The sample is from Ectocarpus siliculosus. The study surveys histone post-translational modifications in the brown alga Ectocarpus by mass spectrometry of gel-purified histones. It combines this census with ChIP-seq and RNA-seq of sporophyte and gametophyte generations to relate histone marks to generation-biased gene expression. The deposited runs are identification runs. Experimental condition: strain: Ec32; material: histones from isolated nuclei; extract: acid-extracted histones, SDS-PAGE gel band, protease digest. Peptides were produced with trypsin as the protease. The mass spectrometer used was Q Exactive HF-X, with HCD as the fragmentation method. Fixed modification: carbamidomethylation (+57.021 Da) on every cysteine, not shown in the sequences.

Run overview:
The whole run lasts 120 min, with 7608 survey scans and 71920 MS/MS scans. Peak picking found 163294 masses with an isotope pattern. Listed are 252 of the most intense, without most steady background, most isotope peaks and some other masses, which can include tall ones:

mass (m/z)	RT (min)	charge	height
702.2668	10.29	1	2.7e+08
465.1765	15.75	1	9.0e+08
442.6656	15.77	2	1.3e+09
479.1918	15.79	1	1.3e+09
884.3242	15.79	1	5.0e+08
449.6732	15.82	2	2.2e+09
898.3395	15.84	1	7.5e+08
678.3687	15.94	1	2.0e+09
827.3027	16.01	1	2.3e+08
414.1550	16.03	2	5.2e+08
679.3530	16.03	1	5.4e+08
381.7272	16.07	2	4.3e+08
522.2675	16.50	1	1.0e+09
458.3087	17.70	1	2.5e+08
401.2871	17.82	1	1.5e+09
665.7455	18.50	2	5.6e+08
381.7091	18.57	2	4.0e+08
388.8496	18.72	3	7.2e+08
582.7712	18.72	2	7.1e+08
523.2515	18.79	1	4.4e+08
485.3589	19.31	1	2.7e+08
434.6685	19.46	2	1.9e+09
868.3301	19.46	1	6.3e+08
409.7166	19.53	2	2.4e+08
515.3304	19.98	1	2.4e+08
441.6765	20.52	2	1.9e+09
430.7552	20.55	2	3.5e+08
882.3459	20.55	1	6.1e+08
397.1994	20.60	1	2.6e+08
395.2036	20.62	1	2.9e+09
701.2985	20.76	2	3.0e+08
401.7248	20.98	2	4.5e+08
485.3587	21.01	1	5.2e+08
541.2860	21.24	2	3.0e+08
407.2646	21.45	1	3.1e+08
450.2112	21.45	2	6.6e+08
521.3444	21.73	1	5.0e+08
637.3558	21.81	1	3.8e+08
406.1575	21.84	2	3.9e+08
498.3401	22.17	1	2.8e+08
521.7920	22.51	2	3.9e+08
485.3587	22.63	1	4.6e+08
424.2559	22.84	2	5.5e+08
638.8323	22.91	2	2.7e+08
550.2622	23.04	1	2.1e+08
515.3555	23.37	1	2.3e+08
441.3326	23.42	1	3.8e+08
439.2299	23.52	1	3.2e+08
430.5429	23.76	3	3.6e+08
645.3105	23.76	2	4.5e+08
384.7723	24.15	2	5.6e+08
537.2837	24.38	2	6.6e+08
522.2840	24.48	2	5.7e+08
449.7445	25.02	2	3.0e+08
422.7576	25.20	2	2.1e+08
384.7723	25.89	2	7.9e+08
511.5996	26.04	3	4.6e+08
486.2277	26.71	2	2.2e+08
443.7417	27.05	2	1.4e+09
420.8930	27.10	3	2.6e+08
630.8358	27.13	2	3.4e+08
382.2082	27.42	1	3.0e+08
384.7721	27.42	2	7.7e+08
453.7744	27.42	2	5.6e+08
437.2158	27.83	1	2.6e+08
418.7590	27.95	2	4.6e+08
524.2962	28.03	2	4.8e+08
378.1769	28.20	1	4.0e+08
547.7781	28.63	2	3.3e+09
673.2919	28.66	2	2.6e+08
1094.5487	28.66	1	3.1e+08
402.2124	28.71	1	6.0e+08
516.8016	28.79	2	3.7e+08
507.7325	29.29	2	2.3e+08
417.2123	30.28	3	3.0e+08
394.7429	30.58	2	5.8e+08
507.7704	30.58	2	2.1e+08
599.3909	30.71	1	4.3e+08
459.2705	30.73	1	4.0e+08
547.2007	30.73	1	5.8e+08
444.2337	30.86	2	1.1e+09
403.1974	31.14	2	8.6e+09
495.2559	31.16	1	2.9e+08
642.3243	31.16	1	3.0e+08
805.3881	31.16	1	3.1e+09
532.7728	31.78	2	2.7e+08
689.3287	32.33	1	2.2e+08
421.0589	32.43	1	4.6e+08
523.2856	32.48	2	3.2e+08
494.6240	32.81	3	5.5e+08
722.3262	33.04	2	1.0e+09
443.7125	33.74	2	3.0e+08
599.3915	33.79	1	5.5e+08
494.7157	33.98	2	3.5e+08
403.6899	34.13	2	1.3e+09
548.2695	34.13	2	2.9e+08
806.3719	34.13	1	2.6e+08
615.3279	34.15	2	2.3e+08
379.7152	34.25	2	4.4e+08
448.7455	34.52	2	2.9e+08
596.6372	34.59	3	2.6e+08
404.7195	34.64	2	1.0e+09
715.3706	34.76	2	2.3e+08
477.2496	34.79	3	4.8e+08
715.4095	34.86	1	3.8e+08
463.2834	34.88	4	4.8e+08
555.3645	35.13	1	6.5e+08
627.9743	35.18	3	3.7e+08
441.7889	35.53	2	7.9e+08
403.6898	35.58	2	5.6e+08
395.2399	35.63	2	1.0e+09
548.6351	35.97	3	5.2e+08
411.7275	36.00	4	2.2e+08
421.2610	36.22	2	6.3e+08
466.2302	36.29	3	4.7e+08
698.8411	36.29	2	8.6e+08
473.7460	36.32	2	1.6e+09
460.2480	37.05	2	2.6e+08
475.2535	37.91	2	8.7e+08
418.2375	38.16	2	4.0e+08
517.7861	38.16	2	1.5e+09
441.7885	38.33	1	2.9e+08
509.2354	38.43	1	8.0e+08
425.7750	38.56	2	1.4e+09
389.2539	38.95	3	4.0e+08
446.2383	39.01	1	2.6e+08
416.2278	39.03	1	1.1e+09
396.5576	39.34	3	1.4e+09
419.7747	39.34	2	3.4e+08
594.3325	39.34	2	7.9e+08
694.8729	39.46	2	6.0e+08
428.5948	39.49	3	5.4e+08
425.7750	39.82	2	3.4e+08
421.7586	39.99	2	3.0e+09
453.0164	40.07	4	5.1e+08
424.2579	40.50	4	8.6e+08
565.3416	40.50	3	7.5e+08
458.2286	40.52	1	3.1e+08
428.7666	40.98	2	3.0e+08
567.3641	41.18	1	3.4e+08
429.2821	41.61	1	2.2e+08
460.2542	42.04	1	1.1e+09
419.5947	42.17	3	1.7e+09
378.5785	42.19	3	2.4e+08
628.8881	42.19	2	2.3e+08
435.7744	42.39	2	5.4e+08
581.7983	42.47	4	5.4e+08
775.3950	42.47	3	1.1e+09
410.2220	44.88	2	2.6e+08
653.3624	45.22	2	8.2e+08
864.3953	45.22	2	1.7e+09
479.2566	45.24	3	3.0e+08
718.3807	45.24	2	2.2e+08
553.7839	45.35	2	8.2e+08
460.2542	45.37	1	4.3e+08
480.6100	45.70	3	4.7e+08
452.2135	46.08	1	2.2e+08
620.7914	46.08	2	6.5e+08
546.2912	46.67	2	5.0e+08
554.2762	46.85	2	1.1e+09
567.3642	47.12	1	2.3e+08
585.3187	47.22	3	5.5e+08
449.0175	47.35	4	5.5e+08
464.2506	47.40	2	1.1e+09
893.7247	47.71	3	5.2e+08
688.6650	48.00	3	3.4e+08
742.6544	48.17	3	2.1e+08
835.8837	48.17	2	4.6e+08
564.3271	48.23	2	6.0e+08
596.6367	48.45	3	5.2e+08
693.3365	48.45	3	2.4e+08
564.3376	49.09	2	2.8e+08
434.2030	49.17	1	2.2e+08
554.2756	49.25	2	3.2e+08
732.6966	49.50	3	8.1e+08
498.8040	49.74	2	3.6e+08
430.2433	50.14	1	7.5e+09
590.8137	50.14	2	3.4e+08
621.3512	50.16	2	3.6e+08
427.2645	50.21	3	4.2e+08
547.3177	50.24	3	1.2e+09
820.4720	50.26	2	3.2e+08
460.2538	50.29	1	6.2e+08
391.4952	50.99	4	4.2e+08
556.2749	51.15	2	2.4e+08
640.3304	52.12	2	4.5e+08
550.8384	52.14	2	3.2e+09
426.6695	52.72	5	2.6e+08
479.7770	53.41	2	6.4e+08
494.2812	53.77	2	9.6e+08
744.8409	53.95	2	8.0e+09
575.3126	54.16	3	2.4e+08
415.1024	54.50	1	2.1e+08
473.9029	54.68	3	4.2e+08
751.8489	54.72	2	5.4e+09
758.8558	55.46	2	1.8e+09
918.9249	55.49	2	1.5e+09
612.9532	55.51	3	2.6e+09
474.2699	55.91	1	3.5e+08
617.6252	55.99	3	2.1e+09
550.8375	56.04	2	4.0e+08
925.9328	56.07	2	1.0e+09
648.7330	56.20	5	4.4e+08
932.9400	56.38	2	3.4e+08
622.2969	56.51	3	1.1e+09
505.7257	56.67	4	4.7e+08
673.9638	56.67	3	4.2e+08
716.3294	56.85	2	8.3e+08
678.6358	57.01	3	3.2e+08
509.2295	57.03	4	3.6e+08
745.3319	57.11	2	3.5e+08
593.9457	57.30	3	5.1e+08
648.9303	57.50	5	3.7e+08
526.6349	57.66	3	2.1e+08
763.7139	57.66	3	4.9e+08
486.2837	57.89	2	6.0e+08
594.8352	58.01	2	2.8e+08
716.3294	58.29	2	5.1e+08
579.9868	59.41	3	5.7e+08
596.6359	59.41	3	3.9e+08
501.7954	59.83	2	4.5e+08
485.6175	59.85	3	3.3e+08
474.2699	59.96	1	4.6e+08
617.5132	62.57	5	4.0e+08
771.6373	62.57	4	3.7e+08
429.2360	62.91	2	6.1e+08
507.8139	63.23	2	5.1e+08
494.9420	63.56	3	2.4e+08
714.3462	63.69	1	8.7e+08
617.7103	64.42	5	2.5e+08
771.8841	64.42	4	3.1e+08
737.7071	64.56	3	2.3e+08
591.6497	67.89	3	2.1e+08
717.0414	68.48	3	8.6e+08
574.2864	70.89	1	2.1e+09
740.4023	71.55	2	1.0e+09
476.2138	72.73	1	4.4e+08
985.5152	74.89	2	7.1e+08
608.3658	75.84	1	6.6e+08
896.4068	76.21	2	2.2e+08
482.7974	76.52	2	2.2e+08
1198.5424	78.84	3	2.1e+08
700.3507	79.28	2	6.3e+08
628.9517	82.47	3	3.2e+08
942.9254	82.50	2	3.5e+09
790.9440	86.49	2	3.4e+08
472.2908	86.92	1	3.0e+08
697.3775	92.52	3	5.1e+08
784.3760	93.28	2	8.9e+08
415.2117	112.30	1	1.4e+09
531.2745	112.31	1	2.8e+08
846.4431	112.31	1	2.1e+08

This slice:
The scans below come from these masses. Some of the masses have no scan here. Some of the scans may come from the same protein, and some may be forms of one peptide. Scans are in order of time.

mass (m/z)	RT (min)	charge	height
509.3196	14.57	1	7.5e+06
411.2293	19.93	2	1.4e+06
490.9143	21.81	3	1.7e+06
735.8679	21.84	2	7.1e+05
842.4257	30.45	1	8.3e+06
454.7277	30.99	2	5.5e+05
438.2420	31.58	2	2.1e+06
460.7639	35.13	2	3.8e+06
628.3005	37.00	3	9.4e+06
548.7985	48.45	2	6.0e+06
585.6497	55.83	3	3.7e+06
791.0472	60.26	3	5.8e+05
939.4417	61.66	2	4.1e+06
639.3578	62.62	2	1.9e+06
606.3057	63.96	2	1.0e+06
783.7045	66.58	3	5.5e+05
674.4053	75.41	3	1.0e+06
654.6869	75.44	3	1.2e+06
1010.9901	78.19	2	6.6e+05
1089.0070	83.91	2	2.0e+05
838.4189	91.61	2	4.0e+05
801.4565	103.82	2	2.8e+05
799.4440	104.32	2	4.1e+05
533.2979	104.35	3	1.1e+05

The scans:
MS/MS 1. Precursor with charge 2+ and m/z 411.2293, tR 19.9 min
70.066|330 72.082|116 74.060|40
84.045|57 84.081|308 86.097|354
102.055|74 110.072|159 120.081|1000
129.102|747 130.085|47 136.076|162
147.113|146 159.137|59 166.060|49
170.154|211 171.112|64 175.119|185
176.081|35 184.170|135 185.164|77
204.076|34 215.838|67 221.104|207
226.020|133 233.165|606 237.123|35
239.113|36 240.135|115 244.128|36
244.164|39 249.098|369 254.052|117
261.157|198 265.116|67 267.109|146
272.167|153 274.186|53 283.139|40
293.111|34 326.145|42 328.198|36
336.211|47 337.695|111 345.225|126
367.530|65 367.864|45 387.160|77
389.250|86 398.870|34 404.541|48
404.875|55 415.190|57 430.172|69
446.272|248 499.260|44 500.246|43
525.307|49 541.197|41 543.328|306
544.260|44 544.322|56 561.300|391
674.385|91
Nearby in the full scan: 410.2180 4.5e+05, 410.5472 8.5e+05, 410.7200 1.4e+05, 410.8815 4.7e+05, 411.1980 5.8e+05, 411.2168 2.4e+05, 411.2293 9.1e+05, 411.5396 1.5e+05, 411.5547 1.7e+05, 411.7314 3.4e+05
Proposed sequence: FLGDKNK, 95%
Protein: Mercuric reductase (Esi_0006_0185, D8LQL6)
Marked peaks:
y1+ 147.113
y3+ 389.250
y6+ 674.385
y6++ 337.695
b2+ 261.157
b5+ 561.300
y1-H2O+ 129.102
y1-NH3+ 130.085
y2-NH3+ 244.128
a2+ 233.165
internal GDKN 415.190
imm. K-NH3 84.081
imm. L/I 86.097
imm. F 120.081

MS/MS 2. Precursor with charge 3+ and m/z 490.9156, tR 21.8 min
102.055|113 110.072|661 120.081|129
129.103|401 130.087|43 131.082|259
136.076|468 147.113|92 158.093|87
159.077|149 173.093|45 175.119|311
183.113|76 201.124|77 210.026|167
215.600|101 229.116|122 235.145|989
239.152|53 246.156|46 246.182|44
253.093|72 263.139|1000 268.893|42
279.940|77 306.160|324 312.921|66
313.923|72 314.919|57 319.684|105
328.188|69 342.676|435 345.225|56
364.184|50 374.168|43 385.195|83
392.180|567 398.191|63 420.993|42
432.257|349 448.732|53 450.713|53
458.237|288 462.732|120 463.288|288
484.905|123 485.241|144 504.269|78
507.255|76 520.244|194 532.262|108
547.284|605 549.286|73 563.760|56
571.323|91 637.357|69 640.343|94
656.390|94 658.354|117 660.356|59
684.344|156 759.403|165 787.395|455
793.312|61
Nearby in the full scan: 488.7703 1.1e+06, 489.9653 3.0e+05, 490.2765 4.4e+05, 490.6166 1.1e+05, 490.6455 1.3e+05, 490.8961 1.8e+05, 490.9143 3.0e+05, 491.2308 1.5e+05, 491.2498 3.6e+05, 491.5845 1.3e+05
Proposed sequence: VRSDISEHDSVAR, 99%
Protein: Mercuric reductase (Esi_0006_0185, D8LQL6)
Marked peaks:
y1+ 175.119
y2+ 246.156
y3+ 345.225
y4+ 432.257
y5+ 547.284
y6+ 684.344
y6++ 342.676
y8++ 450.713
y9++ 507.255
b4+ 458.237
b5+ 571.323
b6+ 658.354
b7+ 787.395
b8++ 462.732
b9++ 520.244
b10++ 563.760
y1-NH3+ 158.093
y7-H2O++ 398.191
b2-NH3+ 239.152
b6-H2O+ 640.343
b7-H2O++ 385.195
a7+ 759.403
parent-NH3+++ 485.241
internal IS-H2O 183.113
internal IS 201.124
internal HD 253.093
imm. E 102.055
imm. H 110.072

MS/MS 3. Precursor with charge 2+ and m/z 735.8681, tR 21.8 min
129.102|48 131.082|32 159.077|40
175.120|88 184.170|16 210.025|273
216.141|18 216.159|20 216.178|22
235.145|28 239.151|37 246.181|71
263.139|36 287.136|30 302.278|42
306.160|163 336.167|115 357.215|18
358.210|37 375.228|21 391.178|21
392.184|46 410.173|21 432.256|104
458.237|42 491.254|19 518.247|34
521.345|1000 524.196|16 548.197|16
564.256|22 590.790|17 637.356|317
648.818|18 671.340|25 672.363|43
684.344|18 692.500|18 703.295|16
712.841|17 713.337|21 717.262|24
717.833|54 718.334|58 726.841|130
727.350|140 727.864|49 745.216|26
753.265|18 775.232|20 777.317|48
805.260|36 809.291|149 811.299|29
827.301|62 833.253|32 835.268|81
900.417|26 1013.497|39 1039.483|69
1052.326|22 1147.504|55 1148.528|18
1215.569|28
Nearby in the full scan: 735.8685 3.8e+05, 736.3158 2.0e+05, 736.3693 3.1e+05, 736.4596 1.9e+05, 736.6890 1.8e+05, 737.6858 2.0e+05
Same neutral mass as scan 2, at another charge and at about the same time. Recurring here: that scan's b4+, y1+, y4+ and y6+.
Proposed sequence: VRSDISEHDSVAR, 90%
Protein: Mercuric reductase (Esi_0006_0185, D8LQL6)
Marked peaks:
y1+ 175.120
y4+ 432.256
y6+ 684.344
y8+ 900.417
y9+ 1013.497
y11+ 1215.569
b4+ 458.237
b9+ 1039.483
b12++ 648.818
b2-NH3+ 239.151
parent-NH3++ 727.350

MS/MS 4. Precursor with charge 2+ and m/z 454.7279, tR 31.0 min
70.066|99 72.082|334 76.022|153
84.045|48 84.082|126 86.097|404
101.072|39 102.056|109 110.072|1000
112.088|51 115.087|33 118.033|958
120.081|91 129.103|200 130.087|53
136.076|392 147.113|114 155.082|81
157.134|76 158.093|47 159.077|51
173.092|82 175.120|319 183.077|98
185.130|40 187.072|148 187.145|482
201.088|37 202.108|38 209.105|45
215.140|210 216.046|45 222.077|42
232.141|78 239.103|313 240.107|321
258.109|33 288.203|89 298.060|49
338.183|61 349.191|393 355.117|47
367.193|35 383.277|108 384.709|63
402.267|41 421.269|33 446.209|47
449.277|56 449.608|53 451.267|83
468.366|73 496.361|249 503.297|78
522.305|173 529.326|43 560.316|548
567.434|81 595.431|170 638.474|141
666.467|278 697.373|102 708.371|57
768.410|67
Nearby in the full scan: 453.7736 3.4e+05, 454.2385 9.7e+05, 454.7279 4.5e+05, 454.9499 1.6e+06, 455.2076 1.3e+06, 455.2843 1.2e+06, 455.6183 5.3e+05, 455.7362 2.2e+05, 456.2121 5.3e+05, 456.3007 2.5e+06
Proposed sequence: EAGEAYLR, 99%
Protein: Condensation domain-containing protein (Esi_0008_0226, D7G762)
Marked peaks:
y1+ 175.120
y2+ 288.203
y3+ 451.267
y4+ 522.305
y6+ 708.371
b2+ 201.088
b3+ 258.109
y1-NH3+ 158.093
b2-H2O+ 183.077
a1+ 102.056
a2+ 173.092
imm. E-H2O 84.045
imm. L/I 86.097
imm. R-NH3 112.088
imm. Y 136.076
Further peaks fit a co-eluting peptide: RILIVAHGNTIR (3+, m/z 454.95): b3+ 383.277, b4+ 496.361, y4+ 503.297, y5+ 560.316, b5+ 595.431, b6+ 666.467, y6+ 697.373, y7+ 768.410

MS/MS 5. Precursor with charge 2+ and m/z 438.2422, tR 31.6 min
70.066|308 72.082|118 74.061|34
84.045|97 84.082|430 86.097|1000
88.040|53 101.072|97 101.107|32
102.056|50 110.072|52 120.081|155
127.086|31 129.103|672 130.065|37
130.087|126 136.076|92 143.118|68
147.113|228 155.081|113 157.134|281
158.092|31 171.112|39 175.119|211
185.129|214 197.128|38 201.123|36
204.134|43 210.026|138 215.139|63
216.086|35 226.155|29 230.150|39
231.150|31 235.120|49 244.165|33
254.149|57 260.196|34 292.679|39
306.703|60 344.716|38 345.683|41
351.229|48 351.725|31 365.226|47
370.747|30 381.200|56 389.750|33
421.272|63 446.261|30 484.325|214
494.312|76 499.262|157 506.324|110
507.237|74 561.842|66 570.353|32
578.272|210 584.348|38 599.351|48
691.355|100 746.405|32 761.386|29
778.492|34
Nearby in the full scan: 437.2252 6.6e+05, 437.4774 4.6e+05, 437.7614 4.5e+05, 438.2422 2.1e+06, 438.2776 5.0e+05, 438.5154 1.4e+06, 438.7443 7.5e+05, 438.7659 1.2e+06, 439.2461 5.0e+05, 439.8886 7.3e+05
Proposed sequence: ALIACATR, 60%
Protein: Mercuric reductase (Esi_0006_0185, D8LQL6), if the peptide is right
Marked peaks:
y1+ 175.119
y4+ 507.237
y5+ 578.272
y6+ 691.355
b2+ 185.129
y1-NH3+ 158.092
a2+ 157.134
imm. T 74.061
imm. L/I 86.097

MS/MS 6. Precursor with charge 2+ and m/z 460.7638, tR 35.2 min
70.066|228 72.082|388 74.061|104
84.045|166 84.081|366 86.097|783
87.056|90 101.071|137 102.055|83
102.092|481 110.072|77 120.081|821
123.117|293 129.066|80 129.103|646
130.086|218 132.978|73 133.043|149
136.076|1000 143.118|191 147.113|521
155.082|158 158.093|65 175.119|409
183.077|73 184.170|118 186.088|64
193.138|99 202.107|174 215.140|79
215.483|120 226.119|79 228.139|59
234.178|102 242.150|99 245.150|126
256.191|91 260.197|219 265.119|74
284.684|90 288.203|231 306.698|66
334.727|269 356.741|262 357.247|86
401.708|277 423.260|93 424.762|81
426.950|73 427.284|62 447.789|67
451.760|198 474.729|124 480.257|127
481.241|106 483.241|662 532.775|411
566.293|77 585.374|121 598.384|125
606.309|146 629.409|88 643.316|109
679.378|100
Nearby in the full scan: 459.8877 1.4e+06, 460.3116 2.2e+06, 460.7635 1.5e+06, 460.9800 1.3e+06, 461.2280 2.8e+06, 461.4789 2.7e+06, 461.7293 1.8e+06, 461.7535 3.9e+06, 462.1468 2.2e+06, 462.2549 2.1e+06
Proposed sequence: QAANLYIK, 80% or QQAGLYIK, 5%
Different peptides fit this precursor.
Protein: Mercuric reductase (Esi_0006_0185, D8LQL6), if the peptide is right
Marked peaks (first sequence):
y1+ 147.113
y2+ 260.197
y3+ 423.260
y1-H2O+ 129.103
y1-NH3+ 130.086
b2-NH3+ 183.077
b5-H2O+ 480.257
b5-NH3+ 481.241
b6-H2O+ 643.316
a1+ 101.071
parent-H2O++ 451.760
imm. Q-NH3 84.045
imm. K-NH3 84.081
imm. L/I 86.097
imm. N 87.056
imm. Y 136.076

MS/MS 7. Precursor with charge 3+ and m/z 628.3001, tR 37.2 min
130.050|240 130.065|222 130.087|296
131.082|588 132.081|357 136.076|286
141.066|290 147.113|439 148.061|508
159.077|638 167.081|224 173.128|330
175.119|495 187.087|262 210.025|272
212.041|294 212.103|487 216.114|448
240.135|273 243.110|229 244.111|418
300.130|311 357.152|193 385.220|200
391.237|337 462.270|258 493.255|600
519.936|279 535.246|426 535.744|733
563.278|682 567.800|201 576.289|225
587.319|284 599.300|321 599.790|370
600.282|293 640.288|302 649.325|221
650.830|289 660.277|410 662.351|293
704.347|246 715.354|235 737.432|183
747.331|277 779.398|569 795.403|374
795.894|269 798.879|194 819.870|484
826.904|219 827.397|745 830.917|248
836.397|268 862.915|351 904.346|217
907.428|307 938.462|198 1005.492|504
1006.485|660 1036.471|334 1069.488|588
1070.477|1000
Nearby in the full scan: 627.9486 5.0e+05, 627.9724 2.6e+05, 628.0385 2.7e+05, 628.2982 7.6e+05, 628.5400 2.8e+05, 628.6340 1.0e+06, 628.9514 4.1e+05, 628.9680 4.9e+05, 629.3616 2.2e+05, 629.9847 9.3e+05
Proposed sequence: RVECDEDGGQFKAPFK, 90%
Protein: Mercuric reductase (Esi_0006_0185, D8LQL6)
Marked peaks:
y1+ 147.113
y3+ 391.237
y4+ 462.270
y6+ 737.432
b3+ 385.220
b5+ 660.277
b7+ 904.346
y1-NH3+ 130.087

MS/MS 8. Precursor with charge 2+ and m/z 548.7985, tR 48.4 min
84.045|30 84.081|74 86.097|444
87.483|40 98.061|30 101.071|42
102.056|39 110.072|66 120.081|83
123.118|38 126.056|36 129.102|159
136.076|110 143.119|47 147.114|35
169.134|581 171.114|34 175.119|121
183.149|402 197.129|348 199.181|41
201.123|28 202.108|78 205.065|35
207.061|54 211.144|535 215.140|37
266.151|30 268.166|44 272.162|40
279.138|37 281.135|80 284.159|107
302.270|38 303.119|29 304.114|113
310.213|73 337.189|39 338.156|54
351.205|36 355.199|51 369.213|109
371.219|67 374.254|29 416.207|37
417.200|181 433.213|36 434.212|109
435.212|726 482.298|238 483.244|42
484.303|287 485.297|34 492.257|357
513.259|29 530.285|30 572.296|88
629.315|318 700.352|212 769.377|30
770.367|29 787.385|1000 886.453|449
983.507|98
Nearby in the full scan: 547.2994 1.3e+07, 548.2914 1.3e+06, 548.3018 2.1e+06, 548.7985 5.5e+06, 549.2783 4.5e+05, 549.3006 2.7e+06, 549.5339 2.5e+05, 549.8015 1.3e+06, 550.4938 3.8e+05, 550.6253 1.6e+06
Proposed sequence: LPVSAGPNWR, 99%
Protein: Condensation domain-containing protein (Esi_0008_0226, D7G762)
Marked peaks:
y1+ 175.119
y4+ 572.296
y5+ 629.315
y6+ 700.352
y7+ 787.385
y8+ 886.453
y9+ 983.507
y9++ 492.257
b2+ 211.144
b3+ 310.213
y7-H2O+ 769.377
a2+ 183.149
internal PV-CO 169.134
internal PV 197.129
internal PVS-H2O 266.151
internal PVS 284.159
internal PVSA 355.199
imm. L/I 86.097

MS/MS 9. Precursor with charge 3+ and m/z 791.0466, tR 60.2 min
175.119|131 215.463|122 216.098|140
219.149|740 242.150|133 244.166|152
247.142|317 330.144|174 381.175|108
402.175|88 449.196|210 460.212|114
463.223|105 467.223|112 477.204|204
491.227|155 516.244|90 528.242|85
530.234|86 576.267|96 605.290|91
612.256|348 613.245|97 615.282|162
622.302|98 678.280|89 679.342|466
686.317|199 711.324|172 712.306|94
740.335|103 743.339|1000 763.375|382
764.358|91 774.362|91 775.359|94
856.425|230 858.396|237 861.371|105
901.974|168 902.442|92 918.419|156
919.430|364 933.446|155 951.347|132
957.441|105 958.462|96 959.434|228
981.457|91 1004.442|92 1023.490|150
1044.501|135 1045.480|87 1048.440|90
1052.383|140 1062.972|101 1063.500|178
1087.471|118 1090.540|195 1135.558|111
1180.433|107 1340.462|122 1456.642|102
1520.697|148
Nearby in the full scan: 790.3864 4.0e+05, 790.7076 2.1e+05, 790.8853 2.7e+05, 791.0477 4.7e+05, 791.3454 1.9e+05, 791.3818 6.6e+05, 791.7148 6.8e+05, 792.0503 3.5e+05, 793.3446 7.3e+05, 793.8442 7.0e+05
Proposed sequence: FVTNNFKPYSESTIGASFM[+15.9949]SK, 99%
Protein: Rab22, RAB family GTPase (Rab22, D8LEW7)
Marked peaks:
y3+ 381.175
y4+ 528.242
y5+ 615.282
y6+ 686.317
y7+ 743.339
y8+ 856.425
y10+ 1044.501
y14+ 1520.697
b2+ 247.142
b5+ 576.267
y7-CH4SO+ 679.342
a2+ 219.149
internal GAS 216.098
internal IGA 242.150

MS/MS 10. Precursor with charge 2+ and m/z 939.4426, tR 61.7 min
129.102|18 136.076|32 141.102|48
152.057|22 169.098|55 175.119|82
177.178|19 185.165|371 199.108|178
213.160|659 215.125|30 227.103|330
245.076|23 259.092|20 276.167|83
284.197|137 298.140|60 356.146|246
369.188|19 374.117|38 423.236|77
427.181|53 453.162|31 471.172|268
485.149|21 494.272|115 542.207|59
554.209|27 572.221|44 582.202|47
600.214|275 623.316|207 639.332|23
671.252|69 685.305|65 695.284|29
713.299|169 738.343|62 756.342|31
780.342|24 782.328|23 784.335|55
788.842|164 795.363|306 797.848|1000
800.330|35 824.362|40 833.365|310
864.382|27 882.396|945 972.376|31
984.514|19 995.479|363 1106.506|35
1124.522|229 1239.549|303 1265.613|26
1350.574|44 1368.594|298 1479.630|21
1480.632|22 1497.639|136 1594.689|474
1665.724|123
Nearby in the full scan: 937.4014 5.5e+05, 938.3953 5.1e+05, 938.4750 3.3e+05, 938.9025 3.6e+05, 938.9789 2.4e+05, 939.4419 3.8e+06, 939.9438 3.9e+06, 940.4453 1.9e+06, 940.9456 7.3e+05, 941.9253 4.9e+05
Proposed sequence: VLAPEEDEISGDEAFTR, 99%
Protein: Condensation domain-containing protein (Esi_0008_0226, D7G762)
Marked peaks:
y1+ 175.119
y2+ 276.167
y3+ 423.236
y4+ 494.272
y5+ 623.316
y6+ 738.343
y7+ 795.363
y8+ 882.396
y9+ 995.479
y10+ 1124.522
y11+ 1239.549
y12+ 1368.594
y13+ 1497.639
y14+ 1594.689
y14++ 797.848
y15+ 1665.724
y15++ 833.365
b2+ 213.160
b3+ 284.197
b6+ 639.332
y8-H2O+ 864.382
y10-H2O+ 1106.506
y12-H2O+ 1350.574
y13-H2O+ 1479.630
y14-H2O++ 788.842
y15-H2O++ 824.362
a2+ 185.165
internal AP-CO 141.102
internal AP 169.098
internal PE-CO 199.108
internal PE 227.103
internal ED 245.076
internal EE 259.092
internal APE 298.140
internal PEE 356.146
internal EED 374.117
internal APEE 427.181
internal PEED 471.172
internal PEEDE 600.214
internal PEEDEI 713.299
y13-H2O+ M+1 1480.632

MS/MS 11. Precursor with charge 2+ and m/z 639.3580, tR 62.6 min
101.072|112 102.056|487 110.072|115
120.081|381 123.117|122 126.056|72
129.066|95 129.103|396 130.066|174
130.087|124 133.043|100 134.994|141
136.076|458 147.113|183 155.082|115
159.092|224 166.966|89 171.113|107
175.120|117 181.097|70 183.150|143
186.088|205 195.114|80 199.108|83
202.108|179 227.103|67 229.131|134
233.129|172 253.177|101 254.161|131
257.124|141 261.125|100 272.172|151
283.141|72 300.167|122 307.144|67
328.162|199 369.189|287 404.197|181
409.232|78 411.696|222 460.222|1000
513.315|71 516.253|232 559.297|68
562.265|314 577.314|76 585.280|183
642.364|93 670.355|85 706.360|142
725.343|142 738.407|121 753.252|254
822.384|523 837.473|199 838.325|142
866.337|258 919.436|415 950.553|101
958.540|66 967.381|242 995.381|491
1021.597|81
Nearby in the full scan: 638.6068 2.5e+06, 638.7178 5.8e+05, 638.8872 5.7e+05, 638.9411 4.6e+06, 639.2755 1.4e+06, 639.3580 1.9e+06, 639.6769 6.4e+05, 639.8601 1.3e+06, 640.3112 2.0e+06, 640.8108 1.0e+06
Proposed sequence: GAGAAIVVYDITK, 99%
Protein: Rab22, RAB family GTPase (Rab22, D8LEW7)
Marked peaks:
y1+ 147.113
y6+ 738.407
y7+ 837.473
y8+ 950.553
y9+ 1021.597
b2+ 129.066
b3+ 186.088
b4+ 257.124
b5+ 328.162
y1-H2O+ 129.103
y1-NH3+ 130.087
a2+ 101.072
a4+ 229.131
a5+ 300.167
imm. Y 136.076

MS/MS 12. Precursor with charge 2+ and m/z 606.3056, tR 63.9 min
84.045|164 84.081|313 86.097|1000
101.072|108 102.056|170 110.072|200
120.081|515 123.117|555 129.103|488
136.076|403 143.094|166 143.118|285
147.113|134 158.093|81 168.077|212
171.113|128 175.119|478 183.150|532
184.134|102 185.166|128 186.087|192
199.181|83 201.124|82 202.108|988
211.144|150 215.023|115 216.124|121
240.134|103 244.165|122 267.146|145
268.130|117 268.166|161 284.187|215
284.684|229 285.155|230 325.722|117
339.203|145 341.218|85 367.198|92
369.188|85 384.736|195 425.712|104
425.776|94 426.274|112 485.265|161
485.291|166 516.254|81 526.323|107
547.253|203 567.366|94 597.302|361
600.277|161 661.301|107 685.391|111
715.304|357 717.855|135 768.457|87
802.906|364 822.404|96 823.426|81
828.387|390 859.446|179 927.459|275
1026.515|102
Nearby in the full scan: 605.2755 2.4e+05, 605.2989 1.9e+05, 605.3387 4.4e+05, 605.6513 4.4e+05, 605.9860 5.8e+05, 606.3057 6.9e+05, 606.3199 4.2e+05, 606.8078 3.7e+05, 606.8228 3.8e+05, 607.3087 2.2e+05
Proposed sequence: QGVVIDDYFR, 99%
Protein: Mercuric reductase (Esi_0006_0185, D8LQL6)
Marked peaks:
y1+ 175.119
y4+ 600.277
y5+ 715.304
y6+ 828.387
y7+ 927.459
y8+ 1026.515
b2+ 186.087
b3+ 285.155
b2-H2O+ 168.077
b3-H2O+ 267.146
b3-NH3+ 268.130
b4-NH3+ 367.198
a1+ 101.072
a2+ 158.093
parent-H2O++ 597.302
imm. Q-NH3 84.045
imm. L/I 86.097
imm. F 120.081
imm. Y 136.076

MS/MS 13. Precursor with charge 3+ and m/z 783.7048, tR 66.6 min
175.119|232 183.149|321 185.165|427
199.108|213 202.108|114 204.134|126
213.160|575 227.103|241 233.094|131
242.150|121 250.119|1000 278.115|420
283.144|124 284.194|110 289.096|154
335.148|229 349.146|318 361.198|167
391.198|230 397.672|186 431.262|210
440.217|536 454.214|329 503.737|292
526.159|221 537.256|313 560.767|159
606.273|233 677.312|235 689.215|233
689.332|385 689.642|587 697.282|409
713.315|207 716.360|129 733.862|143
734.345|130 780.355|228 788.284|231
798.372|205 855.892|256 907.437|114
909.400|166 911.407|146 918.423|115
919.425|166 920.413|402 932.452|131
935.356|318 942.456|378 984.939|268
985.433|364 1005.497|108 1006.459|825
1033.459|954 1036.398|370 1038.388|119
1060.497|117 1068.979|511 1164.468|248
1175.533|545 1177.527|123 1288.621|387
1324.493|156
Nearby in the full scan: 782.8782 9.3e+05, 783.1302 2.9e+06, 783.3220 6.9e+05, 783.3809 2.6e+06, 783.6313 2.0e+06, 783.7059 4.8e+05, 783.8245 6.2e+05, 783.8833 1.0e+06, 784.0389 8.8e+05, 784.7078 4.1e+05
Compared with scan 10, the neutral mass is about 471.22 Da heavier. The peaks in common include scan 10's b2+, b3+ and y1+. Moved by the same mass, divided by the ion's charge: scan 10's y14++ to 1033.459 (y17++ here), y15++ to 1068.979 (y18++ here).
Proposed sequence: VLAPEEDEISGDEAFTREWR, 99%
Protein: Condensation domain-containing protein (Esi_0008_0226, D7G762)
Marked peaks:
y1+ 175.119
y2+ 361.198
y11++ 677.312
y12++ 733.862
y13++ 798.372
y14++ 855.892
y15++ 920.413
y16++ 984.939
y17++ 1033.459
y18++ 1068.979
b2+ 213.160
b3+ 284.194
y15-H2O++ 911.407
a2+ 185.165
y16++ M+1 985.433
Further peaks fit a co-eluting peptide: NREHCPIVNLDKLWSM[+15.9949]LPEGTM[+15.9949]EQAK (4+, m/z 782.88): b4+ 537.256, b5+ 697.282, y7+ 780.355, y8+ 909.400, y9+ 1006.459

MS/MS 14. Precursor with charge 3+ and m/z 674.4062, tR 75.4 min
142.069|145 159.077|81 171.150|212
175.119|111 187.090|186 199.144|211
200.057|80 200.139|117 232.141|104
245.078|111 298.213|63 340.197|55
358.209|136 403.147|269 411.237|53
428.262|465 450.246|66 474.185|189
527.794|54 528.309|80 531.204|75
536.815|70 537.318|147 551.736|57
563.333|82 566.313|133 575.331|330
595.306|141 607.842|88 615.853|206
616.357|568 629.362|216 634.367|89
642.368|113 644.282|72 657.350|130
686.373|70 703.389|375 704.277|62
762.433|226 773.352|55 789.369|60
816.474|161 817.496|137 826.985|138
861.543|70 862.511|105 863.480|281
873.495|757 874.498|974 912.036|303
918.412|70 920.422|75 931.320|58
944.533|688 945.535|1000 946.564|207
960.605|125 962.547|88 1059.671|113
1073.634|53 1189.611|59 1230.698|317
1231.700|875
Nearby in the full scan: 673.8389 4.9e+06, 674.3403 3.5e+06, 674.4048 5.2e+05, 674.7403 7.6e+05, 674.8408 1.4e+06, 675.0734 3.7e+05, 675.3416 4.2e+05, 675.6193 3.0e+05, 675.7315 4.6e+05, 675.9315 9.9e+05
Proposed sequence: VVVAPRPGLAVVTGAALFGAR, 99%
Protein: Heat shock protein 70-putative (Hsp, D7FNB5)
Marked peaks:
y1+ 175.119
y4+ 450.246
y5+ 563.333
y6+ 634.367
y8+ 762.433
y9+ 863.480
y10+ 962.547
y17++ 826.985
y18++ 862.511
y19++ 912.036
b2+ 199.144
b3+ 298.213
b10+ 960.605
b11+ 1059.671
y10-H2O+ 944.533
a2+ 171.150

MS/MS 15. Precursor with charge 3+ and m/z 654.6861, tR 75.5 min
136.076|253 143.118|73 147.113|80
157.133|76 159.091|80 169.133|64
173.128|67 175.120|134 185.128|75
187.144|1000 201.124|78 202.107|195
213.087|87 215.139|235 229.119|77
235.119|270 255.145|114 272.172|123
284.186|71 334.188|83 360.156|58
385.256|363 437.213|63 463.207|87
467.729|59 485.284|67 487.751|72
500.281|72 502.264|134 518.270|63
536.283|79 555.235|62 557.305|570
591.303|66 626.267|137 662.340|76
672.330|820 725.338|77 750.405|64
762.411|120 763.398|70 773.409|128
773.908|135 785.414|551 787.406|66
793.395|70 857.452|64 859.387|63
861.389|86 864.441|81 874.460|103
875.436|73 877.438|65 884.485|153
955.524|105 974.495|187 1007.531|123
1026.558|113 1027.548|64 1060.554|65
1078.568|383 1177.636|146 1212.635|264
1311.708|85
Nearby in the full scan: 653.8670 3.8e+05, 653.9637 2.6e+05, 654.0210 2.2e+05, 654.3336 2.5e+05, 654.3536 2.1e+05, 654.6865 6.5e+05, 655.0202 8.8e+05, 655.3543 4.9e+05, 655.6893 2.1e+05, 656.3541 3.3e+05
Proposed sequence: TLTTPHVWAAVIDGDLPR, 99%
Protein: Condensation domain-containing protein (Esi_0008_0226, D7G762)
Marked peaks:
y1+ 175.120
y2+ 272.172
y3+ 385.256
y4+ 500.281
y5+ 557.305
y6+ 672.330
y7+ 785.414
y8+ 884.485
y9+ 955.524
y10+ 1026.558
y11+ 1212.635
y12+ 1311.708
y14++ 773.409
y16++ 874.460
b2+ 215.139
b9+ 1007.531
b10+ 1078.568
b11+ 1177.636
y2-NH3+ 255.145
b10-H2O+ 1060.554
a2+ 187.144
internal ID-CO 201.124
internal ID 229.119
internal PH 235.119
internal PHV 334.188
internal TTPH 437.213
internal PHVWA 591.303
internal PHVWAA 662.340
imm. W 159.091
y14++ M+1 773.908

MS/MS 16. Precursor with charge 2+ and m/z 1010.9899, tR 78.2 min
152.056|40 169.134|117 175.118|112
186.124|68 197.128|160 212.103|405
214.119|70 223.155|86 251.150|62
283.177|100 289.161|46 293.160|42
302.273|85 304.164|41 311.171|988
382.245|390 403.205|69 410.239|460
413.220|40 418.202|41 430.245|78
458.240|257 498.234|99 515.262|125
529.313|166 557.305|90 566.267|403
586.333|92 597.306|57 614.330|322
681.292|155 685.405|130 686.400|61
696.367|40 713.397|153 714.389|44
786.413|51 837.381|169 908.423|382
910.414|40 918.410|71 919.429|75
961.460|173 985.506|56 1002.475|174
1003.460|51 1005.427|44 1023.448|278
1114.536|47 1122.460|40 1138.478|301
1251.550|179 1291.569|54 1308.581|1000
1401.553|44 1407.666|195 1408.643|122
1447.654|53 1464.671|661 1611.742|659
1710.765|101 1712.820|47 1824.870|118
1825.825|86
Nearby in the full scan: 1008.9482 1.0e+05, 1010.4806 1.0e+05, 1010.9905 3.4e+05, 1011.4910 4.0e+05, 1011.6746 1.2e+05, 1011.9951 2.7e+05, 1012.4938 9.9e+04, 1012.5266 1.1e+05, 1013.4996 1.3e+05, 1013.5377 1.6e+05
Proposed sequence: VPNVFGVGLDDAGVDYNNR, 99%
Protein: Mercuric reductase (Esi_0006_0185, D8LQL6)
Marked peaks:
y1+ 175.118
y2+ 289.161
y3+ 403.205
y4+ 566.267
y5+ 681.292
y7+ 837.381
y8+ 908.423
y9+ 1023.448
y10+ 1138.478
y11+ 1251.550
y12+ 1308.581
y13+ 1407.666
y14+ 1464.671
y15+ 1611.742
y17+ 1824.870
y18++ 961.460
b2+ 197.128
b3+ 311.171
b4+ 410.239
b5+ 557.305
b6+ 614.330
b7+ 713.397
y9-H2O+ 1005.427
y12-NH3+ 1291.569
y14-NH3+ 1447.654
b3-H2O+ 293.160
b6-NH3+ 597.306
b7-NH3+ 696.367
a2+ 169.134
a3+ 283.177
a4+ 382.245
a5+ 529.313
a6+ 586.333
a7+ 685.405
parent-NH3++ 1002.475
internal NV-CO 186.124
internal PN 212.103
internal NV 214.119
internal VFG 304.164
internal PNVF 458.240
internal PNVFG 515.262

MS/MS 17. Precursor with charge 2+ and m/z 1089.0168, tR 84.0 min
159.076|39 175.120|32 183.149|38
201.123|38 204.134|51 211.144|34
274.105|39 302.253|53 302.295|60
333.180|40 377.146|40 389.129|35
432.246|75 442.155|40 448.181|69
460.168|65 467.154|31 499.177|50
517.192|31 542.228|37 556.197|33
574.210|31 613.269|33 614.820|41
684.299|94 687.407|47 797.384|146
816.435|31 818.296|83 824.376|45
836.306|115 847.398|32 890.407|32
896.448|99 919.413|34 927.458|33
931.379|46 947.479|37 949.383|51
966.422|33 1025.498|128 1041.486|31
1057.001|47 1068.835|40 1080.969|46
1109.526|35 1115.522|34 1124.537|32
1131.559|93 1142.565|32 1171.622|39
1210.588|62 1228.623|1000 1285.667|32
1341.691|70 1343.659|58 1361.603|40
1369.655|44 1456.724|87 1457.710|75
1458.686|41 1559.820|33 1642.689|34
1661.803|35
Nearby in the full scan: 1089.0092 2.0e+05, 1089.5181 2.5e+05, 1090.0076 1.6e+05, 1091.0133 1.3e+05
Proposed sequence: SADDAGGFDLPPSMEAAIVEGK, 90%
Protein: Condensation domain-containing protein (Esi_0008_0226, D7G762)
Marked peaks:
y2+ 204.134
y3+ 333.180
y4+ 432.246
y7+ 687.407
y8+ 816.435
y9+ 947.479
y11+ 1131.559
y12+ 1228.623
y12++ 614.820
y13+ 1341.691
y14+ 1456.724
b2+ 159.076
b3+ 274.105
b4+ 389.129
b5+ 460.168
b6+ 517.192
b7+ 574.210
b9+ 836.306
b10+ 949.383
b5-H2O+ 442.155
b6-H2O+ 499.177
b7-H2O+ 556.197
b9-H2O+ 818.296
b10-H2O+ 931.379
internal LP-CO 183.149
internal LP 211.144
internal GGFD 377.146
internal PPSME 542.228
internal PPSMEA 613.269

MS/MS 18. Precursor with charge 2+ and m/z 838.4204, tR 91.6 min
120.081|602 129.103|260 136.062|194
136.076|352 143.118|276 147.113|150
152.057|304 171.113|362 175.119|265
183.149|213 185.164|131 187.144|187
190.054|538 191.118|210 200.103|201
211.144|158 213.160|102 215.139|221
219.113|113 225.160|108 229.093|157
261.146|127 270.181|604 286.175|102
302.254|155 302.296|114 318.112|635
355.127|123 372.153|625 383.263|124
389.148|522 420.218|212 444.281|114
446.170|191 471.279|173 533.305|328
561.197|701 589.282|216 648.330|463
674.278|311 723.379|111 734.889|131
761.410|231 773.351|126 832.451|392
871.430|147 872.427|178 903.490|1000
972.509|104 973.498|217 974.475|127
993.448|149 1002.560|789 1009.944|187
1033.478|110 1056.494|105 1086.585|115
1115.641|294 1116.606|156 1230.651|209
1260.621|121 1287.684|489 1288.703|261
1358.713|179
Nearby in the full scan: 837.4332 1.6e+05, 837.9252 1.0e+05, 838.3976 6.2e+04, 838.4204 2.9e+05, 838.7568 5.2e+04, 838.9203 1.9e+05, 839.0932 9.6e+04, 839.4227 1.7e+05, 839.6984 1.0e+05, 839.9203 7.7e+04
Proposed sequence: [+42.0106]-M[+15.9949]QAGDIVAAIDLGTSR, 99%
Protein: Heat shock protein 70-putative (Hsp, D7FNB5)
Marked peaks:
y1+ 175.119
y4+ 420.218
y5+ 533.305
y6+ 648.330
y7+ 761.410
y8+ 832.451
y9+ 903.490
y10+ 1002.560
y11+ 1115.641
y12+ 1230.651
y13+ 1287.684
y14+ 1358.713
b1+ 190.054
b2+ 318.112
b3+ 389.148
b4+ 446.170
b5+ 561.197
b6+ 674.278
b7+ 773.351
y15-H2O++ 734.889
internal VA-CO 143.118
internal VA 171.113
internal IV-CO 185.164
internal QA 200.103
internal IV 213.160
internal QAGD 372.153

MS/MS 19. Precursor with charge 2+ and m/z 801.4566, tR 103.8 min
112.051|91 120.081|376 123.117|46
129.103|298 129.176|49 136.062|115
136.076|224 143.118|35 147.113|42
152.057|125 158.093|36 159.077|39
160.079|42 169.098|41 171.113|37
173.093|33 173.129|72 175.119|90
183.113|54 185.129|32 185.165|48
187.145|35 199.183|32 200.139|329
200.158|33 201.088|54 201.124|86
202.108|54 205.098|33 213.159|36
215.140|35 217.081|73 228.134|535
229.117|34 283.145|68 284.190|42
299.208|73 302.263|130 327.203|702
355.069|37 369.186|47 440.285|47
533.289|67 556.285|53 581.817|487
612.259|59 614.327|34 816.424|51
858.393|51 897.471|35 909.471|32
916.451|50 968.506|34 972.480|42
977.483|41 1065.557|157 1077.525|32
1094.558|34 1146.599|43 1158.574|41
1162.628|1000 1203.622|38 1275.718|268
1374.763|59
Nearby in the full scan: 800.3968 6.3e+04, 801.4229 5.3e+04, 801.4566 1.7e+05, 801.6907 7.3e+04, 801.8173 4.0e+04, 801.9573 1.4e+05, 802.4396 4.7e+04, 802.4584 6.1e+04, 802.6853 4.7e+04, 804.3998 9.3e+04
Proposed sequence: NLVLPPALVESFFR, 99%
Protein: Heat shock protein 70-putative (Hsp, D7FNB5)
Marked peaks:
y1+ 175.119
y4+ 556.285
y7+ 897.471
y8+ 968.506
y9+ 1065.557
y9++ 533.289
y10+ 1162.628
y10++ 581.817
y11+ 1275.718
y12+ 1374.763
b2+ 228.134
b3+ 327.203
b4+ 440.285
y1-NH3+ 158.093
a2+ 200.139
a3+ 299.208
internal PA 169.098
internal AL 185.129
internal LV-CO 185.165
internal VE-CO 201.124
internal LV 213.159
internal ES 217.081
internal VE 229.117
imm. F 120.081

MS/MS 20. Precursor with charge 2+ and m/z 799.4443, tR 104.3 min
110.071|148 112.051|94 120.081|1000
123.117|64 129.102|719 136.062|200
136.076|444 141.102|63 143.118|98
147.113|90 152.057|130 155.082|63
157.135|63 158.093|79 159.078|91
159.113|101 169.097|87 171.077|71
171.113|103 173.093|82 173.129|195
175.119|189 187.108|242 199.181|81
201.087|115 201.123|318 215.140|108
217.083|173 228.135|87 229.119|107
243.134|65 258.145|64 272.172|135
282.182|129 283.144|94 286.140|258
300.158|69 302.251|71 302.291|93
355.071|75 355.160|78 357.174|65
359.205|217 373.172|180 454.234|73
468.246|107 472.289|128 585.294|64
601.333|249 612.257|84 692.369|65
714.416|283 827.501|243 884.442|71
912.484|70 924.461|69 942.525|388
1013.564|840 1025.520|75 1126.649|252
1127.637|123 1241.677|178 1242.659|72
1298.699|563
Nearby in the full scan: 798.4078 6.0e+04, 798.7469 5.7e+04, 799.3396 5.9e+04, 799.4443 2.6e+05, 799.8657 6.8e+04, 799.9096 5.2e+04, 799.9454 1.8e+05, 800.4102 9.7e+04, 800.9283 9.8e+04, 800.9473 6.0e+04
Proposed sequence: VSIGDIADLLELSPR, 99%
Protein: Heat shock protein 70-putative (Hsp, D7FNB5)
Marked peaks:
y1+ 175.119
y2+ 272.172
y3+ 359.205
y4+ 472.289
y5+ 601.333
y6+ 714.416
y7+ 827.501
y8+ 942.525
y9+ 1013.564
y10+ 1126.649
y11+ 1241.677
y12+ 1298.699
b2+ 187.108
y1-NH3+ 158.093
b2-H2O+ 169.097
b3-H2O+ 282.182
b5-H2O+ 454.234
a2+ 159.113
internal SIG 258.145
internal IGD 286.140
internal DIA 300.158
internal SIGD 373.172

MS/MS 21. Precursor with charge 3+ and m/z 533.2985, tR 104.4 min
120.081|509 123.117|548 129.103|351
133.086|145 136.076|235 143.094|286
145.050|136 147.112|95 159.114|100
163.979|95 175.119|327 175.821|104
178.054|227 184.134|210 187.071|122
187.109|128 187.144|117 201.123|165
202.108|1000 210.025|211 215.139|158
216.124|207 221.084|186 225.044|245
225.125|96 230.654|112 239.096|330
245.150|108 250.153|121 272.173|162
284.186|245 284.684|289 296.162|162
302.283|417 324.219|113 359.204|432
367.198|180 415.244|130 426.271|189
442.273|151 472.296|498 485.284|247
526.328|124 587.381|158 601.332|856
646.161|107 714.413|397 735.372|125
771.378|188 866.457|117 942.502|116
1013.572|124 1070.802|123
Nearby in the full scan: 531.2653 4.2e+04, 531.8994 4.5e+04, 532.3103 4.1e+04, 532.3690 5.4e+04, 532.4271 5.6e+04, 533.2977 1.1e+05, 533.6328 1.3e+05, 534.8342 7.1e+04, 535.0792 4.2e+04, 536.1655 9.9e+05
Same neutral mass as scan 20, at another charge and at about the same time. Shared peaks include scan 20's b2+, y1+, y2+, y3+, y4+, y5+, y6+ and y9+.
Proposed sequence: VSIGDIADLLELSPR, 99%
Protein: Heat shock protein 70-putative (Hsp, D7FNB5)
Marked peaks:
y1+ 175.119
y2+ 272.173
y3+ 359.204
y4+ 472.296
y5+ 601.332
y6+ 714.413
y9+ 1013.572
b2+ 187.109
b8+ 771.378
b9-H2O+ 866.457
a2+ 159.114

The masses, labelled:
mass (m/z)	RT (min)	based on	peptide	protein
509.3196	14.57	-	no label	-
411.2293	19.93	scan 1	FLGDKNK	Mercuric reductase (D8LQL6)
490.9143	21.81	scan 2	VRSDISEHDSVAR	Mercuric reductase (D8LQL6)
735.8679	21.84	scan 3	VRSDISEHDSVAR	Mercuric reductase (D8LQL6)
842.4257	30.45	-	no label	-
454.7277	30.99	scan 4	EAGEAYLR	Condensation domain-containing protein (D7G762)
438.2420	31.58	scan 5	ALIACATR (uncertain)	Mercuric reductase (D8LQL6), if the peptide is right
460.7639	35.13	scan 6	QAANLYIK (uncertain)	Mercuric reductase (D8LQL6), if the peptide is right
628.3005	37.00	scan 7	RVECDEDGGQFKAPFK	Mercuric reductase (D8LQL6)
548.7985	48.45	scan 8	LPVSAGPNWR	Condensation domain-containing protein (D7G762)
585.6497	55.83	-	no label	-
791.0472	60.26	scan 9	FVTNNFKPYSESTIGASFM[+15.9949]SK	Rab22
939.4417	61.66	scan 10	VLAPEEDEISGDEAFTR	Condensation domain-containing protein (D7G762)
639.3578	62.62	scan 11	GAGAAIVVYDITK	Rab22
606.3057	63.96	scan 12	QGVVIDDYFR	Mercuric reductase (D8LQL6)
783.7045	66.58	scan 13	VLAPEEDEISGDEAFTREWR	Condensation domain-containing protein (D7G762)
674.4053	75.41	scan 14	VVVAPRPGLAVVTGAALFGAR	Hsp
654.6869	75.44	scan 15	TLTTPHVWAAVIDGDLPR	Condensation domain-containing protein (D7G762)
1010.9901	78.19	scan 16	VPNVFGVGLDDAGVDYNNR	Mercuric reductase (D8LQL6)
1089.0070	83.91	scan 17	SADDAGGFDLPPSMEAAIVEGK	Condensation domain-containing protein (D7G762)
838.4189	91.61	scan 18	[+42.0106]-M[+15.9949]QAGDIVAAIDLGTSR	Hsp
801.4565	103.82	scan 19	NLVLPPALVESFFR	Hsp
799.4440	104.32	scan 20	VSIGDIADLLELSPR	Hsp
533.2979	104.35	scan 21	VSIGDIADLLELSPR	Hsp

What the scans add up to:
- Scans 1, 2, 3, 7, 12 and 16: 5 peptides of Mercuric reductase (Esi_0006_0185, D8LQL6). These scans cover residues 177-189, 323-338, 365-393 and 427-433 of its 573 residues. Scans 5 and 6 may belong here too.
- Scans 4, 8, 10, 13, 15 and 17: 6 peptides of Condensation domain-containing protein (Esi_0008_0226, D7G762). These scans cover residues 59-76, 138-157, 169-178, 234-255 and 538-545 of its 559 residues.
- Scans 9 and 11: 2 peptides of Rab22, RAB family GTPase (Rab22, D8LEW7). These scans cover residues 33-53 and 85-97 of its 136 residues.
- Scans 14, 18, 19, 20 and 21: 4 peptides of Heat shock protein 70-putative (Hsp, D7FNB5). These scans cover residues 1-16, 318-332, 357-370 and 424-444 of its 638 residues.